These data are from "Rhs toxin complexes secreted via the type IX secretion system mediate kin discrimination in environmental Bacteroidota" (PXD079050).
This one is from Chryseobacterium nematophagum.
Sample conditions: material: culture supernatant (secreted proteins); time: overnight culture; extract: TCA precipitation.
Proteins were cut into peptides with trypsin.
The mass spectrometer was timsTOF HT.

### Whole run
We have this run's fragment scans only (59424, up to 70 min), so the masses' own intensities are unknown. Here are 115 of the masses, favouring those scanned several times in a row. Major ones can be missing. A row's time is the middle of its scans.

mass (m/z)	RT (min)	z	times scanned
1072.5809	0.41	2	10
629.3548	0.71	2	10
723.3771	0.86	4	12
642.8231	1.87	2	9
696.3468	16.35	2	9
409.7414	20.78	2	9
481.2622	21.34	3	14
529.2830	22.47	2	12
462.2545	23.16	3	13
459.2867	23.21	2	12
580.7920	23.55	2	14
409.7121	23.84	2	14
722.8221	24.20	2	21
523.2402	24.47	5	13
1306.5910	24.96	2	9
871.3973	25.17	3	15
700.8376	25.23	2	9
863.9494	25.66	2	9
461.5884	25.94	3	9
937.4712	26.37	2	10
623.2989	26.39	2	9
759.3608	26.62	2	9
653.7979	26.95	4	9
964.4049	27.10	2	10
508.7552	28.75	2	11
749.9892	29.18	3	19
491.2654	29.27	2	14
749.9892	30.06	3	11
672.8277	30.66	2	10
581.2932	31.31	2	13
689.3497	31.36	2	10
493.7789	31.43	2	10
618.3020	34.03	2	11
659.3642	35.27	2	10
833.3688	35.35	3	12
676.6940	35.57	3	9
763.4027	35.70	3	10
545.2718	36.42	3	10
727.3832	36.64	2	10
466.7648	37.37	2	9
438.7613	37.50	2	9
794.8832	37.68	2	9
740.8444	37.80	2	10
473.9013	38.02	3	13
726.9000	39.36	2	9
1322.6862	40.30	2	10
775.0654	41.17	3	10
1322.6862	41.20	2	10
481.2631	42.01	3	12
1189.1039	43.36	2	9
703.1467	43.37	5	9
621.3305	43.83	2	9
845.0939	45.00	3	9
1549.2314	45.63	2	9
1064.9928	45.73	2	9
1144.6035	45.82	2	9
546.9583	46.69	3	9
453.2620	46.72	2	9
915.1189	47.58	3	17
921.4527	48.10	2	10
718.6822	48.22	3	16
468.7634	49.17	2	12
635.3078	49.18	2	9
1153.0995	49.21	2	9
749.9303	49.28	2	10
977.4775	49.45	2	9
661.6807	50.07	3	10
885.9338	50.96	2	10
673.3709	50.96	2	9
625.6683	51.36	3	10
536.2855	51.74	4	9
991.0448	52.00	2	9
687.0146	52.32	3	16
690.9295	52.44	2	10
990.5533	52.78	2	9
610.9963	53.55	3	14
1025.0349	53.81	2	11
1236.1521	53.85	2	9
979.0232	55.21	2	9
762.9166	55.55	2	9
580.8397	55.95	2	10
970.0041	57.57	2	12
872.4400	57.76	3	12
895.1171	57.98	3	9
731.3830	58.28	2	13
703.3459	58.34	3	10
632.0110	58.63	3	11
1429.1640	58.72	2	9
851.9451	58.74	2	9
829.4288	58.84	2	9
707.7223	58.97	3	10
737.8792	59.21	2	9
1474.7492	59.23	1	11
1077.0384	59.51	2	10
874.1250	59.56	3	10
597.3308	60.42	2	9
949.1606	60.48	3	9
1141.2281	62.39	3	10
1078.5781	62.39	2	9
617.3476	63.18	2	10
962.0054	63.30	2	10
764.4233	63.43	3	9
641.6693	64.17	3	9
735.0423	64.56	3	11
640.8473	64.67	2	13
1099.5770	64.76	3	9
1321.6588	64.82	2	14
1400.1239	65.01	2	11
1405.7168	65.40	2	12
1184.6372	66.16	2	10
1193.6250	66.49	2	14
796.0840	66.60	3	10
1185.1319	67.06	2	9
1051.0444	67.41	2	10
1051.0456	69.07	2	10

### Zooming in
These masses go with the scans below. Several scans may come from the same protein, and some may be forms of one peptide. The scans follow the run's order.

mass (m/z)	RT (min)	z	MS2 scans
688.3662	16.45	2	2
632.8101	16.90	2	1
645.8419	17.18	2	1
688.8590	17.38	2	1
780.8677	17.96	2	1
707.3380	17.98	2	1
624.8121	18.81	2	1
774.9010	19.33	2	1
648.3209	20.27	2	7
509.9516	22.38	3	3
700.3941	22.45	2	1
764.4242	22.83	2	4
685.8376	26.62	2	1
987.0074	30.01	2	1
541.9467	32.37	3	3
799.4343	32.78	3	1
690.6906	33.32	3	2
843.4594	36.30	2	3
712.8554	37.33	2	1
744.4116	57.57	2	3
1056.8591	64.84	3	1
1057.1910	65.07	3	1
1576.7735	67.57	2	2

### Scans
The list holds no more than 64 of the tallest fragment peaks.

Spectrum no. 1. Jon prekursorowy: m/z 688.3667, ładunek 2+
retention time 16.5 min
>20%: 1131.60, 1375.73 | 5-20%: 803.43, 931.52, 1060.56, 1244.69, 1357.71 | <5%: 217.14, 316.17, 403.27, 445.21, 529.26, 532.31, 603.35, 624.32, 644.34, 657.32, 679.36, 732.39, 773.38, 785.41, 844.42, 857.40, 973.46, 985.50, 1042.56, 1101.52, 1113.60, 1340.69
Suggested sequence: MLAEKAEAEQKK
Reliability: 99%
From: peptidylprolyl isomerase (D1632_09790, A0A3M7LFE4)
Peak assignments:
1375.73,precursor
1131.60,y10
803.43,y7
931.52,y8
1244.69,y11
1060.56,y9
732.39,y6
603.35,y5
679.36,precursor-H2O 2+
773.38,b7
644.34,b6
316.17,b3
973.46,b9
1042.56,y9-H2O
445.21,b4
532.31,y4
1101.52,b10
217.14,a2
1113.60,y10-H2O
785.41,y7-H2O
844.42,b8
403.27,y3

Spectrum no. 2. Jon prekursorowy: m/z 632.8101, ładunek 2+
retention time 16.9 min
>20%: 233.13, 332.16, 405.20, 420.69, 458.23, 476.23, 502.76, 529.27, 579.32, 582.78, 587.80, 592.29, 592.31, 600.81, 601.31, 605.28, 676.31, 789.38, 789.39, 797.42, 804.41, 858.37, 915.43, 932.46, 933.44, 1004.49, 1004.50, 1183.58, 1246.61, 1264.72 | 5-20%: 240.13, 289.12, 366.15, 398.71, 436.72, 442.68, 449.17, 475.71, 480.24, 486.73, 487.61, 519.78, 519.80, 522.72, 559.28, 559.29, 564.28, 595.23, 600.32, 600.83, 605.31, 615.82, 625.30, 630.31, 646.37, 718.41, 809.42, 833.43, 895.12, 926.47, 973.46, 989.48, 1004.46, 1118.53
Suggested sequence: M[+15.9949]LAEKAEAEQ[+0.9840]K
Reliability: 98%
From: peptidylprolyl isomerase (D1632_09790, A0A3M7LFE4)
Peak assignments:
476.23,y4
933.44,y8
1004.49,y9
804.41,y7
676.31,y6
332.16,b3
502.76,y9 2+
605.28,y5
915.43,y8-H2O
789.38,b7
405.20,y3
233.13,a2
458.23,y4-H2O
486.73,b9-NH3 2+
559.29,y10 2+
989.48,b9
1118.53,b10

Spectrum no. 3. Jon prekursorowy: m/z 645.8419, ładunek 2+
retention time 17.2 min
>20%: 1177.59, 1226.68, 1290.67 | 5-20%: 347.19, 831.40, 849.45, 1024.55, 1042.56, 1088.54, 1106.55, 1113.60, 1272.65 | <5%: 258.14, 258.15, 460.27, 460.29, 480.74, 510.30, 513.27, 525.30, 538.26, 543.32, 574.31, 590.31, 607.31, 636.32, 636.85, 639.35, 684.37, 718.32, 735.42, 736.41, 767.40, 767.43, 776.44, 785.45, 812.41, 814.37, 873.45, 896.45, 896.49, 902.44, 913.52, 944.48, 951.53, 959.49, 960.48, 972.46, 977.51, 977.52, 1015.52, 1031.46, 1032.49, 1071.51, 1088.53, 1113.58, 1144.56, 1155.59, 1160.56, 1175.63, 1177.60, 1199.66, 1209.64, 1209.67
Suggested sequence: IAEQNKM[+15.9949]LAEK
Reliability: 99%
From: peptidylprolyl isomerase (D1632_09790, A0A3M7LFE4)
Peak assignments:
1290.67,precursor
1177.59,y10
1106.55,y9
1088.54,y9-H2O
1113.60,y10-CH4SO
849.45,y7
1042.56,y9-CH4SO
831.40,b7
347.19,y3
977.51,y8
785.45,y7-CH4SO
607.31,y5
480.74,y8-NH3 2+
684.37,b6
1160.56,y10-NH3
960.48,y8-NH3
959.49,y8-H2O
460.27,y4
944.48,b8
735.42,y6
1144.56,b10
1015.52,b9
258.15,y2-H2O
913.52,y8-CH4SO
538.26,b5-H2O
951.53,b9-CH4SO
814.37,b7-NH3

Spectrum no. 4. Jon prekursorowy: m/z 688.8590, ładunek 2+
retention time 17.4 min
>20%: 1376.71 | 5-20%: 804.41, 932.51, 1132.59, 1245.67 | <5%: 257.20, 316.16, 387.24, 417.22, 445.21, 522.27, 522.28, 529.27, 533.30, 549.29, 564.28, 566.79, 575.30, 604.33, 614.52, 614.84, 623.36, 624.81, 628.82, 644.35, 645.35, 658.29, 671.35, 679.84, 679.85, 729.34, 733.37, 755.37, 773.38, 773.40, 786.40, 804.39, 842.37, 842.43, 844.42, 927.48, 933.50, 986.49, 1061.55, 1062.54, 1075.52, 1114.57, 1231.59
Relative to scan 1, this peptide measures about 0.98 Da heavier. Recurring here: scan 1's b3, b4, b6, b7 and b8. Moved by the same mass: that scan's y4 to 533.30, y5 to 604.33, y6 to 733.37, y7 to 804.41, y8 to 932.51.
Suggested sequence: MLAEKAEAEQ[+0.9840]KK
Reliability: 95%
From: peptidylprolyl isomerase (D1632_09790, A0A3M7LFE4)
Peak assignments:
1376.71,precursor
1132.59,y10
804.41,y7
932.51,y8
1245.67,y11
679.85,precursor-H2O 2+
566.79,y10 2+
604.33,y5
733.37,y6
533.30,y4
445.21,b4
316.16,b3
1061.55,y9
1114.57,y10-H2O
644.35,b6
417.22,a4
844.42,b8
786.40,y7-H2O
755.37,b7-H2O
773.38,b7
614.84,y11-NH3 2+
522.27,y9-H2O 2+
257.20,y2-H2O

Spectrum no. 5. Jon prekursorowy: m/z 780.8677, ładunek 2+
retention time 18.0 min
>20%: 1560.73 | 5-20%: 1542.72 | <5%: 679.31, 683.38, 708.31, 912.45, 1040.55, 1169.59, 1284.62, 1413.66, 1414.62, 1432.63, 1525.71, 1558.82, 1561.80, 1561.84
Suggested sequence: FEDEKNDLQHTGK
Reliability: 90%
From: peptidylprolyl isomerase (D1632_09790, A0A3M7LFE4)
Peak assignments:
1560.73,precursor
1284.62,y11
912.45,y8
1413.66,y12
1169.59,y10
1414.62,b12
1040.55,y9
683.38,y6
679.31,b11 2+

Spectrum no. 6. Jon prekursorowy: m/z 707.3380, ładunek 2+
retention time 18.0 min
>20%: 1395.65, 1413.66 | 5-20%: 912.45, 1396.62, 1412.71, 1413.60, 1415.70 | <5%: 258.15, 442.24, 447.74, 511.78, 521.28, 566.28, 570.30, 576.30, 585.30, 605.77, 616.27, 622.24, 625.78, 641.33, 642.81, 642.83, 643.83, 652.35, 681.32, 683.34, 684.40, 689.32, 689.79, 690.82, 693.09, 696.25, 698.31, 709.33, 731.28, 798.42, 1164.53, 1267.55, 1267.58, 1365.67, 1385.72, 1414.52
Relative to scan 5, the neutral mass is about 147.06 Da lighter. Recurring here: scan 5's y8. Shifted by that mass, divided by the ion's charge: scan 5's b11 2+ to 605.77 (b10 2+ here), b12 to 1267.55 (b11 here).
Suggested sequence: EDEKNDLQHTGK
Reliability: 90%
From: peptidylprolyl isomerase (D1632_09790, A0A3M7LFE4)
Peak assignments:
1413.66,precursor
912.45,y8
585.30,y10 2+
442.24,y4
570.30,y5
798.42,y7
616.27,b5
642.81,y11 2+
1267.58,y11-NH3
576.30,y10-H2O 2+
605.77,b10 2+
731.28,b6
1267.55,b11
511.78,y9-H2O 2+

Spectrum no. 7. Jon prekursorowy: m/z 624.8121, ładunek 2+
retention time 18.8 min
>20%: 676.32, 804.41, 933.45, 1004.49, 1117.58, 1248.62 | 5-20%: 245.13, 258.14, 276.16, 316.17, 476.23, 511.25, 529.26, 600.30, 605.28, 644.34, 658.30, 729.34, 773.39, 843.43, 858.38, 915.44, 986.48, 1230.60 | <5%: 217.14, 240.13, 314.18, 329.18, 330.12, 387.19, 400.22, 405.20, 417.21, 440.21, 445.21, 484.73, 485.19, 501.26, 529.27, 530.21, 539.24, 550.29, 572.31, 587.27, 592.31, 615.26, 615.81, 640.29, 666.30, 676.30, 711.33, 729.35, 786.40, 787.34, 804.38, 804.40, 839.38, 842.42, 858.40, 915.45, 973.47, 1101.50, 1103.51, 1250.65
Compared with scan 2, this peptide measures about 16.00 Da lighter. Shared peaks include that scan's y3, y4, y5, y6, y7, y8 and y9. Moved by the same mass: that scan's b3 to 316.17, b7 to 773.39, b9 to 973.47.
Suggested sequence: MLAEKAEAEQ[+0.9840]K
Reliability: 99%
From: peptidylprolyl isomerase (D1632_09790, A0A3M7LFE4)
Peak assignments:
1248.62,precursor
1004.49,y9
804.41,y7
676.32,y6
1117.58,y10
933.45,y8
605.28,y5
476.23,y4
658.30,y6-H2O
773.39,b7
276.16,y2
915.44,y8-H2O
644.34,b6
986.48,y9-H2O
316.17,b3
245.13,b2
405.20,y3
973.47,b9
387.19,y3-H2O
786.40,y7-H2O
445.21,b4
217.14,a2
587.27,y5-H2O
329.18,int(AEK)
417.21,a4
550.29,y10-H2O 2+

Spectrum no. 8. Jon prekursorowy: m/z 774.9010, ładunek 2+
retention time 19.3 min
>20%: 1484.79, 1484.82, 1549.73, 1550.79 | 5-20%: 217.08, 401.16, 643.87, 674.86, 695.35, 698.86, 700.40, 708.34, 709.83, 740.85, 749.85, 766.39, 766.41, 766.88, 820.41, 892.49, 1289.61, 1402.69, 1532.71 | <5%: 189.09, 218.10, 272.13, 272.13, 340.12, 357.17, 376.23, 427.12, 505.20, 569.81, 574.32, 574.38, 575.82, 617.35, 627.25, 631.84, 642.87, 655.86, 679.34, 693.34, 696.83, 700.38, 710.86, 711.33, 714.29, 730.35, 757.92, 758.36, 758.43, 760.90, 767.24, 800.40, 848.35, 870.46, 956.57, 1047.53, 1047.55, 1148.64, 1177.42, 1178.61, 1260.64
Suggested sequence: AEAEQKKM[+15.9949]LEDLK
Reliability: 99%
From: peptidylprolyl isomerase (D1632_09790, A0A3M7LFE4)
Peak assignments:
674.86,y11 2+
1402.69,b12
1289.61,b11
401.16,b4
766.39,precursor-NH3 2+
892.49,y7
1260.64,y10-NH3
617.35,y5
272.13,b3
693.34,b12-NH3 2+
642.87,y11-CH4SO 2+
1148.64,y9

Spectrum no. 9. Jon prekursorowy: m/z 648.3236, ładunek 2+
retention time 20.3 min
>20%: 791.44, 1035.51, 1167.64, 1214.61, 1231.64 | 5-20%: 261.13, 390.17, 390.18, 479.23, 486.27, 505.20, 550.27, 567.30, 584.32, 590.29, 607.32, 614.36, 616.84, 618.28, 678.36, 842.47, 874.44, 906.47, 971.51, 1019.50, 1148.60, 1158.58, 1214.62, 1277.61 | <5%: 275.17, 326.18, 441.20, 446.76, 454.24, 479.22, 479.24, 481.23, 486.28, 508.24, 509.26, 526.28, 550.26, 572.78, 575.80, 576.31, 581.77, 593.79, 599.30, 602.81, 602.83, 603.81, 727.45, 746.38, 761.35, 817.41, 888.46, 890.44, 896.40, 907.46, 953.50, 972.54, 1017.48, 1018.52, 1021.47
Suggested sequence: M[+15.9949]LEDLKAGM[+15.9949]QK
Reliability: 99%
From: peptidylprolyl isomerase (D1632_09790, A0A3M7LFE4)
Peak assignments:
1035.51,y9
791.44,y7
505.20,b4
678.36,y6
842.47,y8-CH4SO
971.51,y9-CH4SO
550.27,y5
906.47,y8
1148.60,y10
486.27,y5-CH4SO
614.36,y6-CH4SO
390.17,b3
618.28,b5
261.13,b2
479.23,y4
874.44,b8
817.41,b7
888.46,y8-H2O
1021.47,b9
746.38,b6
509.26,y9-H2O 2+
275.17,y2

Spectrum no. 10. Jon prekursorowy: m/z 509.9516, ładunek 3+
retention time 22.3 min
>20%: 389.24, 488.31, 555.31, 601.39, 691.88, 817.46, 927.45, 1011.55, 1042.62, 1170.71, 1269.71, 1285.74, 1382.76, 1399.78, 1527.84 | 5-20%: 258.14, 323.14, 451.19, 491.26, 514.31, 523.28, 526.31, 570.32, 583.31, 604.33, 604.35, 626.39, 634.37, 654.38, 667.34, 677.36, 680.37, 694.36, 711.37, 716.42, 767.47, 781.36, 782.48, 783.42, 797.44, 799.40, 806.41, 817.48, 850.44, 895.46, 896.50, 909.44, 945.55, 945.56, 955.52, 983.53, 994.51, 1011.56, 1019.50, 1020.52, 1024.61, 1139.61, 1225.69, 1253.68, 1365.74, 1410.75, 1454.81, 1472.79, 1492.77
Suggested sequence: GANDKPKTDIVLEK
Reliability: 99%
From: peptidylprolyl isomerase (D1632_09790, A0A3M7LFE4)
Peak assignments:
1042.62,y9
1399.78,y12
1382.76,y12-NH3
1285.74,y11
817.46,y7
488.31,y4
1170.71,y10
389.24,y3
601.39,y5
1527.84,precursor
927.45,b9
691.88,y12-NH3 2+
555.31,int(PKTDI)
716.42,y6
654.38,int(PKTDIV)
258.14,y2-H2O
909.44,b9-H2O
711.37,b7
1024.61,y9-H2O
1139.61,b11
634.37,y11-H2O 2+
945.56,y8
694.36,b7-NH3

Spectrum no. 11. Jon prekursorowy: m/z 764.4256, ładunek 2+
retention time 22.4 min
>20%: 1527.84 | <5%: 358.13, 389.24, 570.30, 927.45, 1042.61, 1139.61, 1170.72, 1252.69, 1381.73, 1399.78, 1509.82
The same neutral mass as scan 10, in a different charge state and at about the same time. The peaks in common include scan 10's b9, b11, y3, y9, y10 and y12.
Suggested sequence: GANDKPKTDIVLEK
Reliability: 99%
From: peptidylprolyl isomerase (D1632_09790, A0A3M7LFE4)
Peak assignments:
1527.84,precursor
1042.61,y9
1381.73,b13
1252.69,b12
1170.72,y10
1139.61,b11
1399.78,y12
389.24,y3
570.30,b11 2+
358.13,b4
927.45,b9

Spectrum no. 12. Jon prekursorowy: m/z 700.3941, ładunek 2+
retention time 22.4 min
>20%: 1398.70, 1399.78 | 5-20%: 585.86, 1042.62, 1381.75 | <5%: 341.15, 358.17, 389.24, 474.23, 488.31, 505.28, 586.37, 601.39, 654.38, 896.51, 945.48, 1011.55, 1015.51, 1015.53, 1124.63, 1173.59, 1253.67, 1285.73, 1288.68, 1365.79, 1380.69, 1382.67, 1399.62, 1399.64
Compared with scan 10, this peptide measures about 128.06 Da lighter. Recurring here: scan 10's y3, y4, y5, y9 and y11. Shifted by that mass: scan 10's b11 to 1011.55 (b9 here).
Suggested sequence: NDKPKTDIVLEK
Reliability: 99%
From: peptidylprolyl isomerase (D1632_09790, A0A3M7LFE4)
Peak assignments:
1399.78,precursor
1042.62,y9
585.86,y10 2+
389.24,y3
1011.55,b9
1124.63,b10
488.31,y4
1253.67,b11
358.17,b3
601.39,y5
1285.73,y11
341.15,b3-NH3

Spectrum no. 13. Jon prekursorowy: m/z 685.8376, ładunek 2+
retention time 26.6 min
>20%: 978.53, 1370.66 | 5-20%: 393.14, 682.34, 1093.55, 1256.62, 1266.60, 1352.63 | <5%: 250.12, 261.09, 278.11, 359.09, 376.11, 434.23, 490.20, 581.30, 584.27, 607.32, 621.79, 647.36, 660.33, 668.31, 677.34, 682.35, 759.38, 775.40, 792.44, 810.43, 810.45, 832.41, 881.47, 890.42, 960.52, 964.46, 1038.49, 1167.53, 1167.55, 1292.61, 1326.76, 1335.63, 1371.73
Suggested sequence: NYDPAKTFTEGK
Reliability: 99%
From: peptidylprolyl isomerase (D1632_09790, A0A3M7LFE4)
Peak assignments:
1370.66,precursor
978.53,y9
1093.55,y10
393.14,b3
682.34,y6
1256.62,y11
278.11,b2
581.30,y5
584.27,b10 2+
376.11,b3-NH3
1167.53,b10
261.09,b2-NH3
810.43,y7
881.47,y8
250.12,a2
490.20,b4
434.23,y4
1038.49,b9
960.52,y9-H2O

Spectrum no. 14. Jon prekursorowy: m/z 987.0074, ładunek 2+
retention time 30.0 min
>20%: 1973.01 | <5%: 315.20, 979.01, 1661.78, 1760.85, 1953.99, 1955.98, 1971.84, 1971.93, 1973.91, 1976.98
Suggested sequence: VIVFSKGDEYKNYDPAK
Reliability: 60%
From: peptidylprolyl isomerase (D1632_09790, A0A3M7LFE4), if the peptide is right
Peak assignments:
1973.01,precursor
315.20,y3
1661.78,y14
1760.85,y15

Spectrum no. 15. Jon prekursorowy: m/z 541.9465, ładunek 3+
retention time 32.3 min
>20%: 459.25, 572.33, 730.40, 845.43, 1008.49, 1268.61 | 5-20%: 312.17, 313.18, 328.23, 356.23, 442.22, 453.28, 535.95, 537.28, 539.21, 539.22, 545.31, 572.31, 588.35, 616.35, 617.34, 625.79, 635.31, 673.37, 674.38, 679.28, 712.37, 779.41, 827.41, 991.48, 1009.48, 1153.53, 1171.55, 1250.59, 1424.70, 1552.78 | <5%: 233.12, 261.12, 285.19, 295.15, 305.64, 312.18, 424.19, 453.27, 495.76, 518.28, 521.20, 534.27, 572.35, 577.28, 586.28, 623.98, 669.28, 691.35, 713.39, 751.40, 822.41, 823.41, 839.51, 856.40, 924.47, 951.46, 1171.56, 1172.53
Suggested sequence: AKGVPYYDGTIFHR
Reliability: 99%
From: peptidylprolyl isomerase (D1632_09790, A0A3M7LFE4)
Peak assignments:
1268.61,y10
845.43,y7
730.40,y6
1008.49,y8
459.25,y3
572.33,y4
616.35,b6
827.41,y7-H2O
1171.55,y9
442.22,y3-NH3
1250.59,y10-H2O
328.23,a4
588.35,a6
673.37,y5
356.23,b4
535.95,precursor-H2O 3+
453.28,b5
1552.78,y13
991.48,y8-NH3
1153.53,y9-H2O
625.79,y10-H2O 2+
779.41,b7
1424.70,y12
295.15,y2-NH3
424.19,int(PYY)
261.12,int(PY)
951.46,b9
586.28,y9 2+
285.19,int(KGV)
312.18,y2
577.28,y9-H2O 2+

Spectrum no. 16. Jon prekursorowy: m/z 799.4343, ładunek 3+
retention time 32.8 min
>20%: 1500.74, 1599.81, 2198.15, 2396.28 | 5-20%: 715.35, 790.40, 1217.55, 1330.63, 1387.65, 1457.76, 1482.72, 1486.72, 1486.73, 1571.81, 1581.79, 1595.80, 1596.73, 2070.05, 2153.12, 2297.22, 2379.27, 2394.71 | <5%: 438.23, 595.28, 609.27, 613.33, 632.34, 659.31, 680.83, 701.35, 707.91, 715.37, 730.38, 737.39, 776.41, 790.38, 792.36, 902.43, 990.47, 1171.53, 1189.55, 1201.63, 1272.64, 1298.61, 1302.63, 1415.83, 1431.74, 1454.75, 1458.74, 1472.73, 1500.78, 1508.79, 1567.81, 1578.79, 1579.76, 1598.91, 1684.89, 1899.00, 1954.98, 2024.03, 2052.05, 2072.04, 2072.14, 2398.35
Suggested sequence: VVKGNDVIDAIANTEKGANDKPK
Reliability: 90%
From: peptidylprolyl isomerase (D1632_09790, A0A3M7LFE4)
Peak assignments:
2396.28,precursor
2198.15,y21
1571.81,y15
2070.05,y20
2297.22,y22
2153.12,b21
2052.05,y20-H2O
1684.89,y16
1201.63,y11
1899.00,y18
613.33,b6

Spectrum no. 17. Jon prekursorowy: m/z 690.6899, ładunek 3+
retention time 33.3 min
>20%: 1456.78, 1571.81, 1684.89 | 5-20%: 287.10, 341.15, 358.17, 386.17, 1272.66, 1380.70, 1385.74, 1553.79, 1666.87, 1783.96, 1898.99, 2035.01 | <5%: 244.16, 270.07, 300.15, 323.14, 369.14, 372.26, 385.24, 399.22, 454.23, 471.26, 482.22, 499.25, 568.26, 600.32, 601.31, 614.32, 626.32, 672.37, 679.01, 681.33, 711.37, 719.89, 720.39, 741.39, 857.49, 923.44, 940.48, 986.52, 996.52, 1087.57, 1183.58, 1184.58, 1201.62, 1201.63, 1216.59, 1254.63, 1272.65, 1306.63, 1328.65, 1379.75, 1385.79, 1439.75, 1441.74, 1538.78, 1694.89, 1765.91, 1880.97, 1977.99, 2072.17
Against scan 16, this peptide measures about 326.23 Da lighter. Shared peaks include scan 16's y11, y15, y16 and y18. Moved by the same mass: scan 16's b6 to 287.10 (b3 here).
Suggested sequence: GNDVIDAIANTEKGANDKPK
Reliability: 99%
From: peptidylprolyl isomerase (D1632_09790, A0A3M7LFE4)
Peak assignments:
1684.89,y16
1571.81,y15
1456.78,y14
1898.99,y18
1783.96,y17
1385.74,y13
287.10,b3
1553.79,y15-H2O
1666.87,y16-H2O
386.17,b4
358.17,a4
300.15,int(IDA)
1201.62,y11
857.49,y8
270.07,b3-NH3
372.26,y3
1087.57,y10
1880.97,y18-H2O
1184.58,y11-NH3
244.16,y2
369.14,b4-NH3
499.25,b5
482.22,b5-NH3
1272.65,y12
471.26,a5
1439.75,y14-NH3
399.22,int(VIDA)
720.39,y14-NH3 2+
711.37,y7-H2O
719.89,y14-H2O 2+
672.37,y6

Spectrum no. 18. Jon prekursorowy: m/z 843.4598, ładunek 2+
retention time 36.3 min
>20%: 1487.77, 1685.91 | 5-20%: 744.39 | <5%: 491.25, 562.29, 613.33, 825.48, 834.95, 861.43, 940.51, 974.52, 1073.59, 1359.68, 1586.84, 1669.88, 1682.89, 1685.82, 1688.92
Compared with scan 16, the neutral mass is about 710.38 Da lighter. The peaks in common include that scan's b6. Moved by the same mass: that scan's y11 to 491.25 (y4 here), y15 to 861.43 (y8 here), y16 to 974.52 (y9 here), y20 to 1359.68 (y13 here), y21 to 1487.77 (y14 here).
Suggested sequence: VVKGNDVIDAIANTEK
Reliability: 99%
From: peptidylprolyl isomerase (D1632_09790, A0A3M7LFE4)
Peak assignments:
1685.91,precursor
1487.77,y14
744.39,y14 2+
974.52,y9
562.29,y5
1586.84,y15
861.43,y8
1359.68,y13
834.95,precursor-NH3 2+
613.33,b6
1073.59,y10
825.48,b8
491.25,y4
940.51,b9

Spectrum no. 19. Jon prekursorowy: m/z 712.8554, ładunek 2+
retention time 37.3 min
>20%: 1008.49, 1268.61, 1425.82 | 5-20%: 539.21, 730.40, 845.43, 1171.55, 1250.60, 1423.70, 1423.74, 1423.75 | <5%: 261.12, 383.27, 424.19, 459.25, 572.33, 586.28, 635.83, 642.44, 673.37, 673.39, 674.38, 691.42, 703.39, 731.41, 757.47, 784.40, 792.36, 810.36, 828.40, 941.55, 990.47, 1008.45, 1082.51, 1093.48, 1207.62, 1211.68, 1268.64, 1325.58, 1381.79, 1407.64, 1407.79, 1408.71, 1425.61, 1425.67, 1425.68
Compared with scan 15, this peptide measures about 199.12 Da lighter. The peaks in common include that scan's y4, y5, y6, y7, y8, y9, y9 2+ and y10.
Suggested sequence: GVPYYDGTIFHR
Reliability: 99%
From: peptidylprolyl isomerase (D1632_09790, A0A3M7LFE4)
Peak assignments:
1268.61,y10
1008.49,y8
845.43,y7
730.40,y6
1171.55,y9
539.21,int(PYYD)
1250.60,b11
586.28,y9 2+
459.25,y3
572.33,y4
990.47,y8-H2O
828.40,y7-NH3
673.37,y5

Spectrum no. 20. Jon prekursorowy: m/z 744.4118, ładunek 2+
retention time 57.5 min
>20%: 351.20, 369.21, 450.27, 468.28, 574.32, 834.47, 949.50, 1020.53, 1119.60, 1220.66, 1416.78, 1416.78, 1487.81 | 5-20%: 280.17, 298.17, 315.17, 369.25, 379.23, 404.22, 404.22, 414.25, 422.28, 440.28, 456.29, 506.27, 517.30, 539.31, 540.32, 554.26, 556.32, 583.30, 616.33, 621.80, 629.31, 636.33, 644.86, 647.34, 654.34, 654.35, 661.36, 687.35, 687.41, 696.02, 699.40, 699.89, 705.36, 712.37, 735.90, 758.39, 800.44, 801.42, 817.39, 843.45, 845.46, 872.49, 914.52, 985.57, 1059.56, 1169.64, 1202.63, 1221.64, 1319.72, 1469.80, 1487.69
Suggested sequence: APVTVAN[+0.9840]FIGLAEGK
Reliability: 99%
From: peptidylprolyl isomerase (D1632_09790, A0A3M7LFE4)
Peak assignments:
1487.81,precursor
1020.53,y10
1416.78,y14
1220.66,y12
574.32,y6
1119.60,y11
949.50,y9
351.20,b4-H2O
450.27,b5-H2O
834.47,y8
369.21,b4
468.28,b5
699.89,y14-H2O 2+
1319.72,y13
687.41,y7
404.22,y4
517.30,y5
735.90,precursor-NH3 2+
636.33,b7-H2O
801.42,b8
654.35,b7
539.31,b6
315.17,y3-H2O
1202.63,y12-H2O

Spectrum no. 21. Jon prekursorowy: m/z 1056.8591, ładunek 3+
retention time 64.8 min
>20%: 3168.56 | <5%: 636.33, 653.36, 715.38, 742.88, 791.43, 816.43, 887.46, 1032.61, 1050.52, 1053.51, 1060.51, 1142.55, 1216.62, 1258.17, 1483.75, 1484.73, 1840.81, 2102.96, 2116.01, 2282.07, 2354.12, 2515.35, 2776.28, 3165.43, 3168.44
Suggested sequence: GILSM[+15.9949]ANSGPNTNGSQFFITEVATPWLDGK
Reliability: 60%
From: peptidylprolyl isomerase (D1632_09790, A0A3M7LFE4), if the peptide is right
Peak assignments:
715.38,y6
816.43,y7
887.46,y8
1216.62,y11
2282.07,b22

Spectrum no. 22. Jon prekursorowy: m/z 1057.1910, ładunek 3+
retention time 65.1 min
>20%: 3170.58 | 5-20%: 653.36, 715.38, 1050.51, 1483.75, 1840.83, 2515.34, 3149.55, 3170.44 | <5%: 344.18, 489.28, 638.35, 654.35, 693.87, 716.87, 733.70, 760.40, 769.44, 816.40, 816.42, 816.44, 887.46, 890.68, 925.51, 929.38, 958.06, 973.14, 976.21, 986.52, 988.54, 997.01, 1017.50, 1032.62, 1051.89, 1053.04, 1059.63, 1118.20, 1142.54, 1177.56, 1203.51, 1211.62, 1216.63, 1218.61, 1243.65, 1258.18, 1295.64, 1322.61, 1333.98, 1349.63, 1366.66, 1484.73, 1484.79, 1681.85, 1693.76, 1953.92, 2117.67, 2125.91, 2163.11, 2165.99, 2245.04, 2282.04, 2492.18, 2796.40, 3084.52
Suggested sequence: GILSM[+15.9949]ANSGPNTN[+0.9840]GSQFFITEVATPWLDGK
Reliability: 35%
Runners-up: GILSM[+15.9949]ANSGPNTNGSQ[+0.9840]FFITEVATPWLDGK, 10%; GILSM[+15.9949]AN[+0.9840]SGPNTNGSQFFITEVATPWLDGK, 5%; GILSM[+15.9949]ANSGPN[+0.9840]TNGSQFFITEVATPWLDGK, 5%
From: peptidylprolyl isomerase (D1632_09790, A0A3M7LFE4), if the peptide is right
Peak assignments, taking the likeliest candidate:
715.38,y6
1840.83,b18
2165.99,b21-H2O
1953.92,b19
1216.63,y11
1693.76,b17
816.42,y7
887.46,y8
986.52,y9

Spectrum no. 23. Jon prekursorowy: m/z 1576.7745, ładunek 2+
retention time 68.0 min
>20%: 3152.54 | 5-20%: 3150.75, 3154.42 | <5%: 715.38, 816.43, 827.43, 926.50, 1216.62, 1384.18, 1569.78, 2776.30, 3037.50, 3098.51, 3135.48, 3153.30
Suggested sequence: GILSMANSGPNTNGSQFFITEVATPWLDGK
Reliability: 60%
From: peptidylprolyl isomerase (D1632_09790, A0A3M7LFE4), if the peptide is right
Peak assignments:
3152.54,precursor
715.38,y6
1216.62,y11
816.43,y7

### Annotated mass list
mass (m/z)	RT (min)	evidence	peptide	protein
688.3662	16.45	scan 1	MLAEKAEAEQKK	peptidylprolyl isomerase (A0A3M7LFE4)
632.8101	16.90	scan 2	M[+15.9949]LAEKAEAEQ[+0.9840]K	peptidylprolyl isomerase (A0A3M7LFE4)
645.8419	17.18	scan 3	IAEQNKM[+15.9949]LAEK	peptidylprolyl isomerase (A0A3M7LFE4)
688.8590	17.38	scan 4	MLAEKAEAEQ[+0.9840]KK	peptidylprolyl isomerase (A0A3M7LFE4)
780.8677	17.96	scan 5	FEDEKNDLQHTGK	peptidylprolyl isomerase (A0A3M7LFE4)
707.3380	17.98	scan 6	EDEKNDLQHTGK	peptidylprolyl isomerase (A0A3M7LFE4)
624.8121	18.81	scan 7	MLAEKAEAEQ[+0.9840]K	peptidylprolyl isomerase (A0A3M7LFE4)
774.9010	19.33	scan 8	AEAEQKKM[+15.9949]LEDLK	peptidylprolyl isomerase (A0A3M7LFE4)
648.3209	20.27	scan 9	M[+15.9949]LEDLKAGM[+15.9949]QK	peptidylprolyl isomerase (A0A3M7LFE4)
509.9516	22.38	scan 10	GANDKPKTDIVLEK	peptidylprolyl isomerase (A0A3M7LFE4)
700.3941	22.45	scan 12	NDKPKTDIVLEK	peptidylprolyl isomerase (A0A3M7LFE4)
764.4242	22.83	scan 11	GANDKPKTDIVLEK	peptidylprolyl isomerase (A0A3M7LFE4)
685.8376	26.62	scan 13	NYDPAKTFTEGK	peptidylprolyl isomerase (A0A3M7LFE4)
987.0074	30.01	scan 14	VIVFSKGDEYKNYDPAK (uncertain)	peptidylprolyl isomerase (A0A3M7LFE4), if the peptide is right
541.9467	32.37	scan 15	AKGVPYYDGTIFHR	peptidylprolyl isomerase (A0A3M7LFE4)
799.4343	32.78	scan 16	VVKGNDVIDAIANTEKGANDKPK	peptidylprolyl isomerase (A0A3M7LFE4)
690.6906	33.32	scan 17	GNDVIDAIANTEKGANDKPK	peptidylprolyl isomerase (A0A3M7LFE4)
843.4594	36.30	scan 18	VVKGNDVIDAIANTEK	peptidylprolyl isomerase (A0A3M7LFE4)
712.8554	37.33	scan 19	GVPYYDGTIFHR	peptidylprolyl isomerase (A0A3M7LFE4)
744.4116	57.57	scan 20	APVTVAN[+0.9840]FIGLAEGK	peptidylprolyl isomerase (A0A3M7LFE4)
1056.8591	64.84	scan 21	GILSM[+15.9949]ANSGPNTNGSQFFITEVATPWLDGK (uncertain)	peptidylprolyl isomerase (A0A3M7LFE4), if the peptide is right
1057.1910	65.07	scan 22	GILSM[+15.9949]ANSGPNTN[+0.9840]GSQFFITEVATPWLDGK (only a guess)	peptidylprolyl isomerase (A0A3M7LFE4), if the peptide is right
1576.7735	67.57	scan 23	GILSMANSGPNTNGSQFFITEVATPWLDGK (uncertain)	peptidylprolyl isomerase (A0A3M7LFE4), if the peptide is right

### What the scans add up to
- Scans 1, 2, 3, 4, 5, 6, 7, 8, 9, 10, 11, 12, 13, 15, 16, 17, 18, 19 and 20: 16 peptides of peptidylprolyl isomerase (D1632_09790, A0A3M7LFE4). These scans cover residues 44-58, 65-78, 102-114, 151-180, 192-203 and 206-234 of its 343 residues. Scans 14, 21, 22 and 23 may belong here too.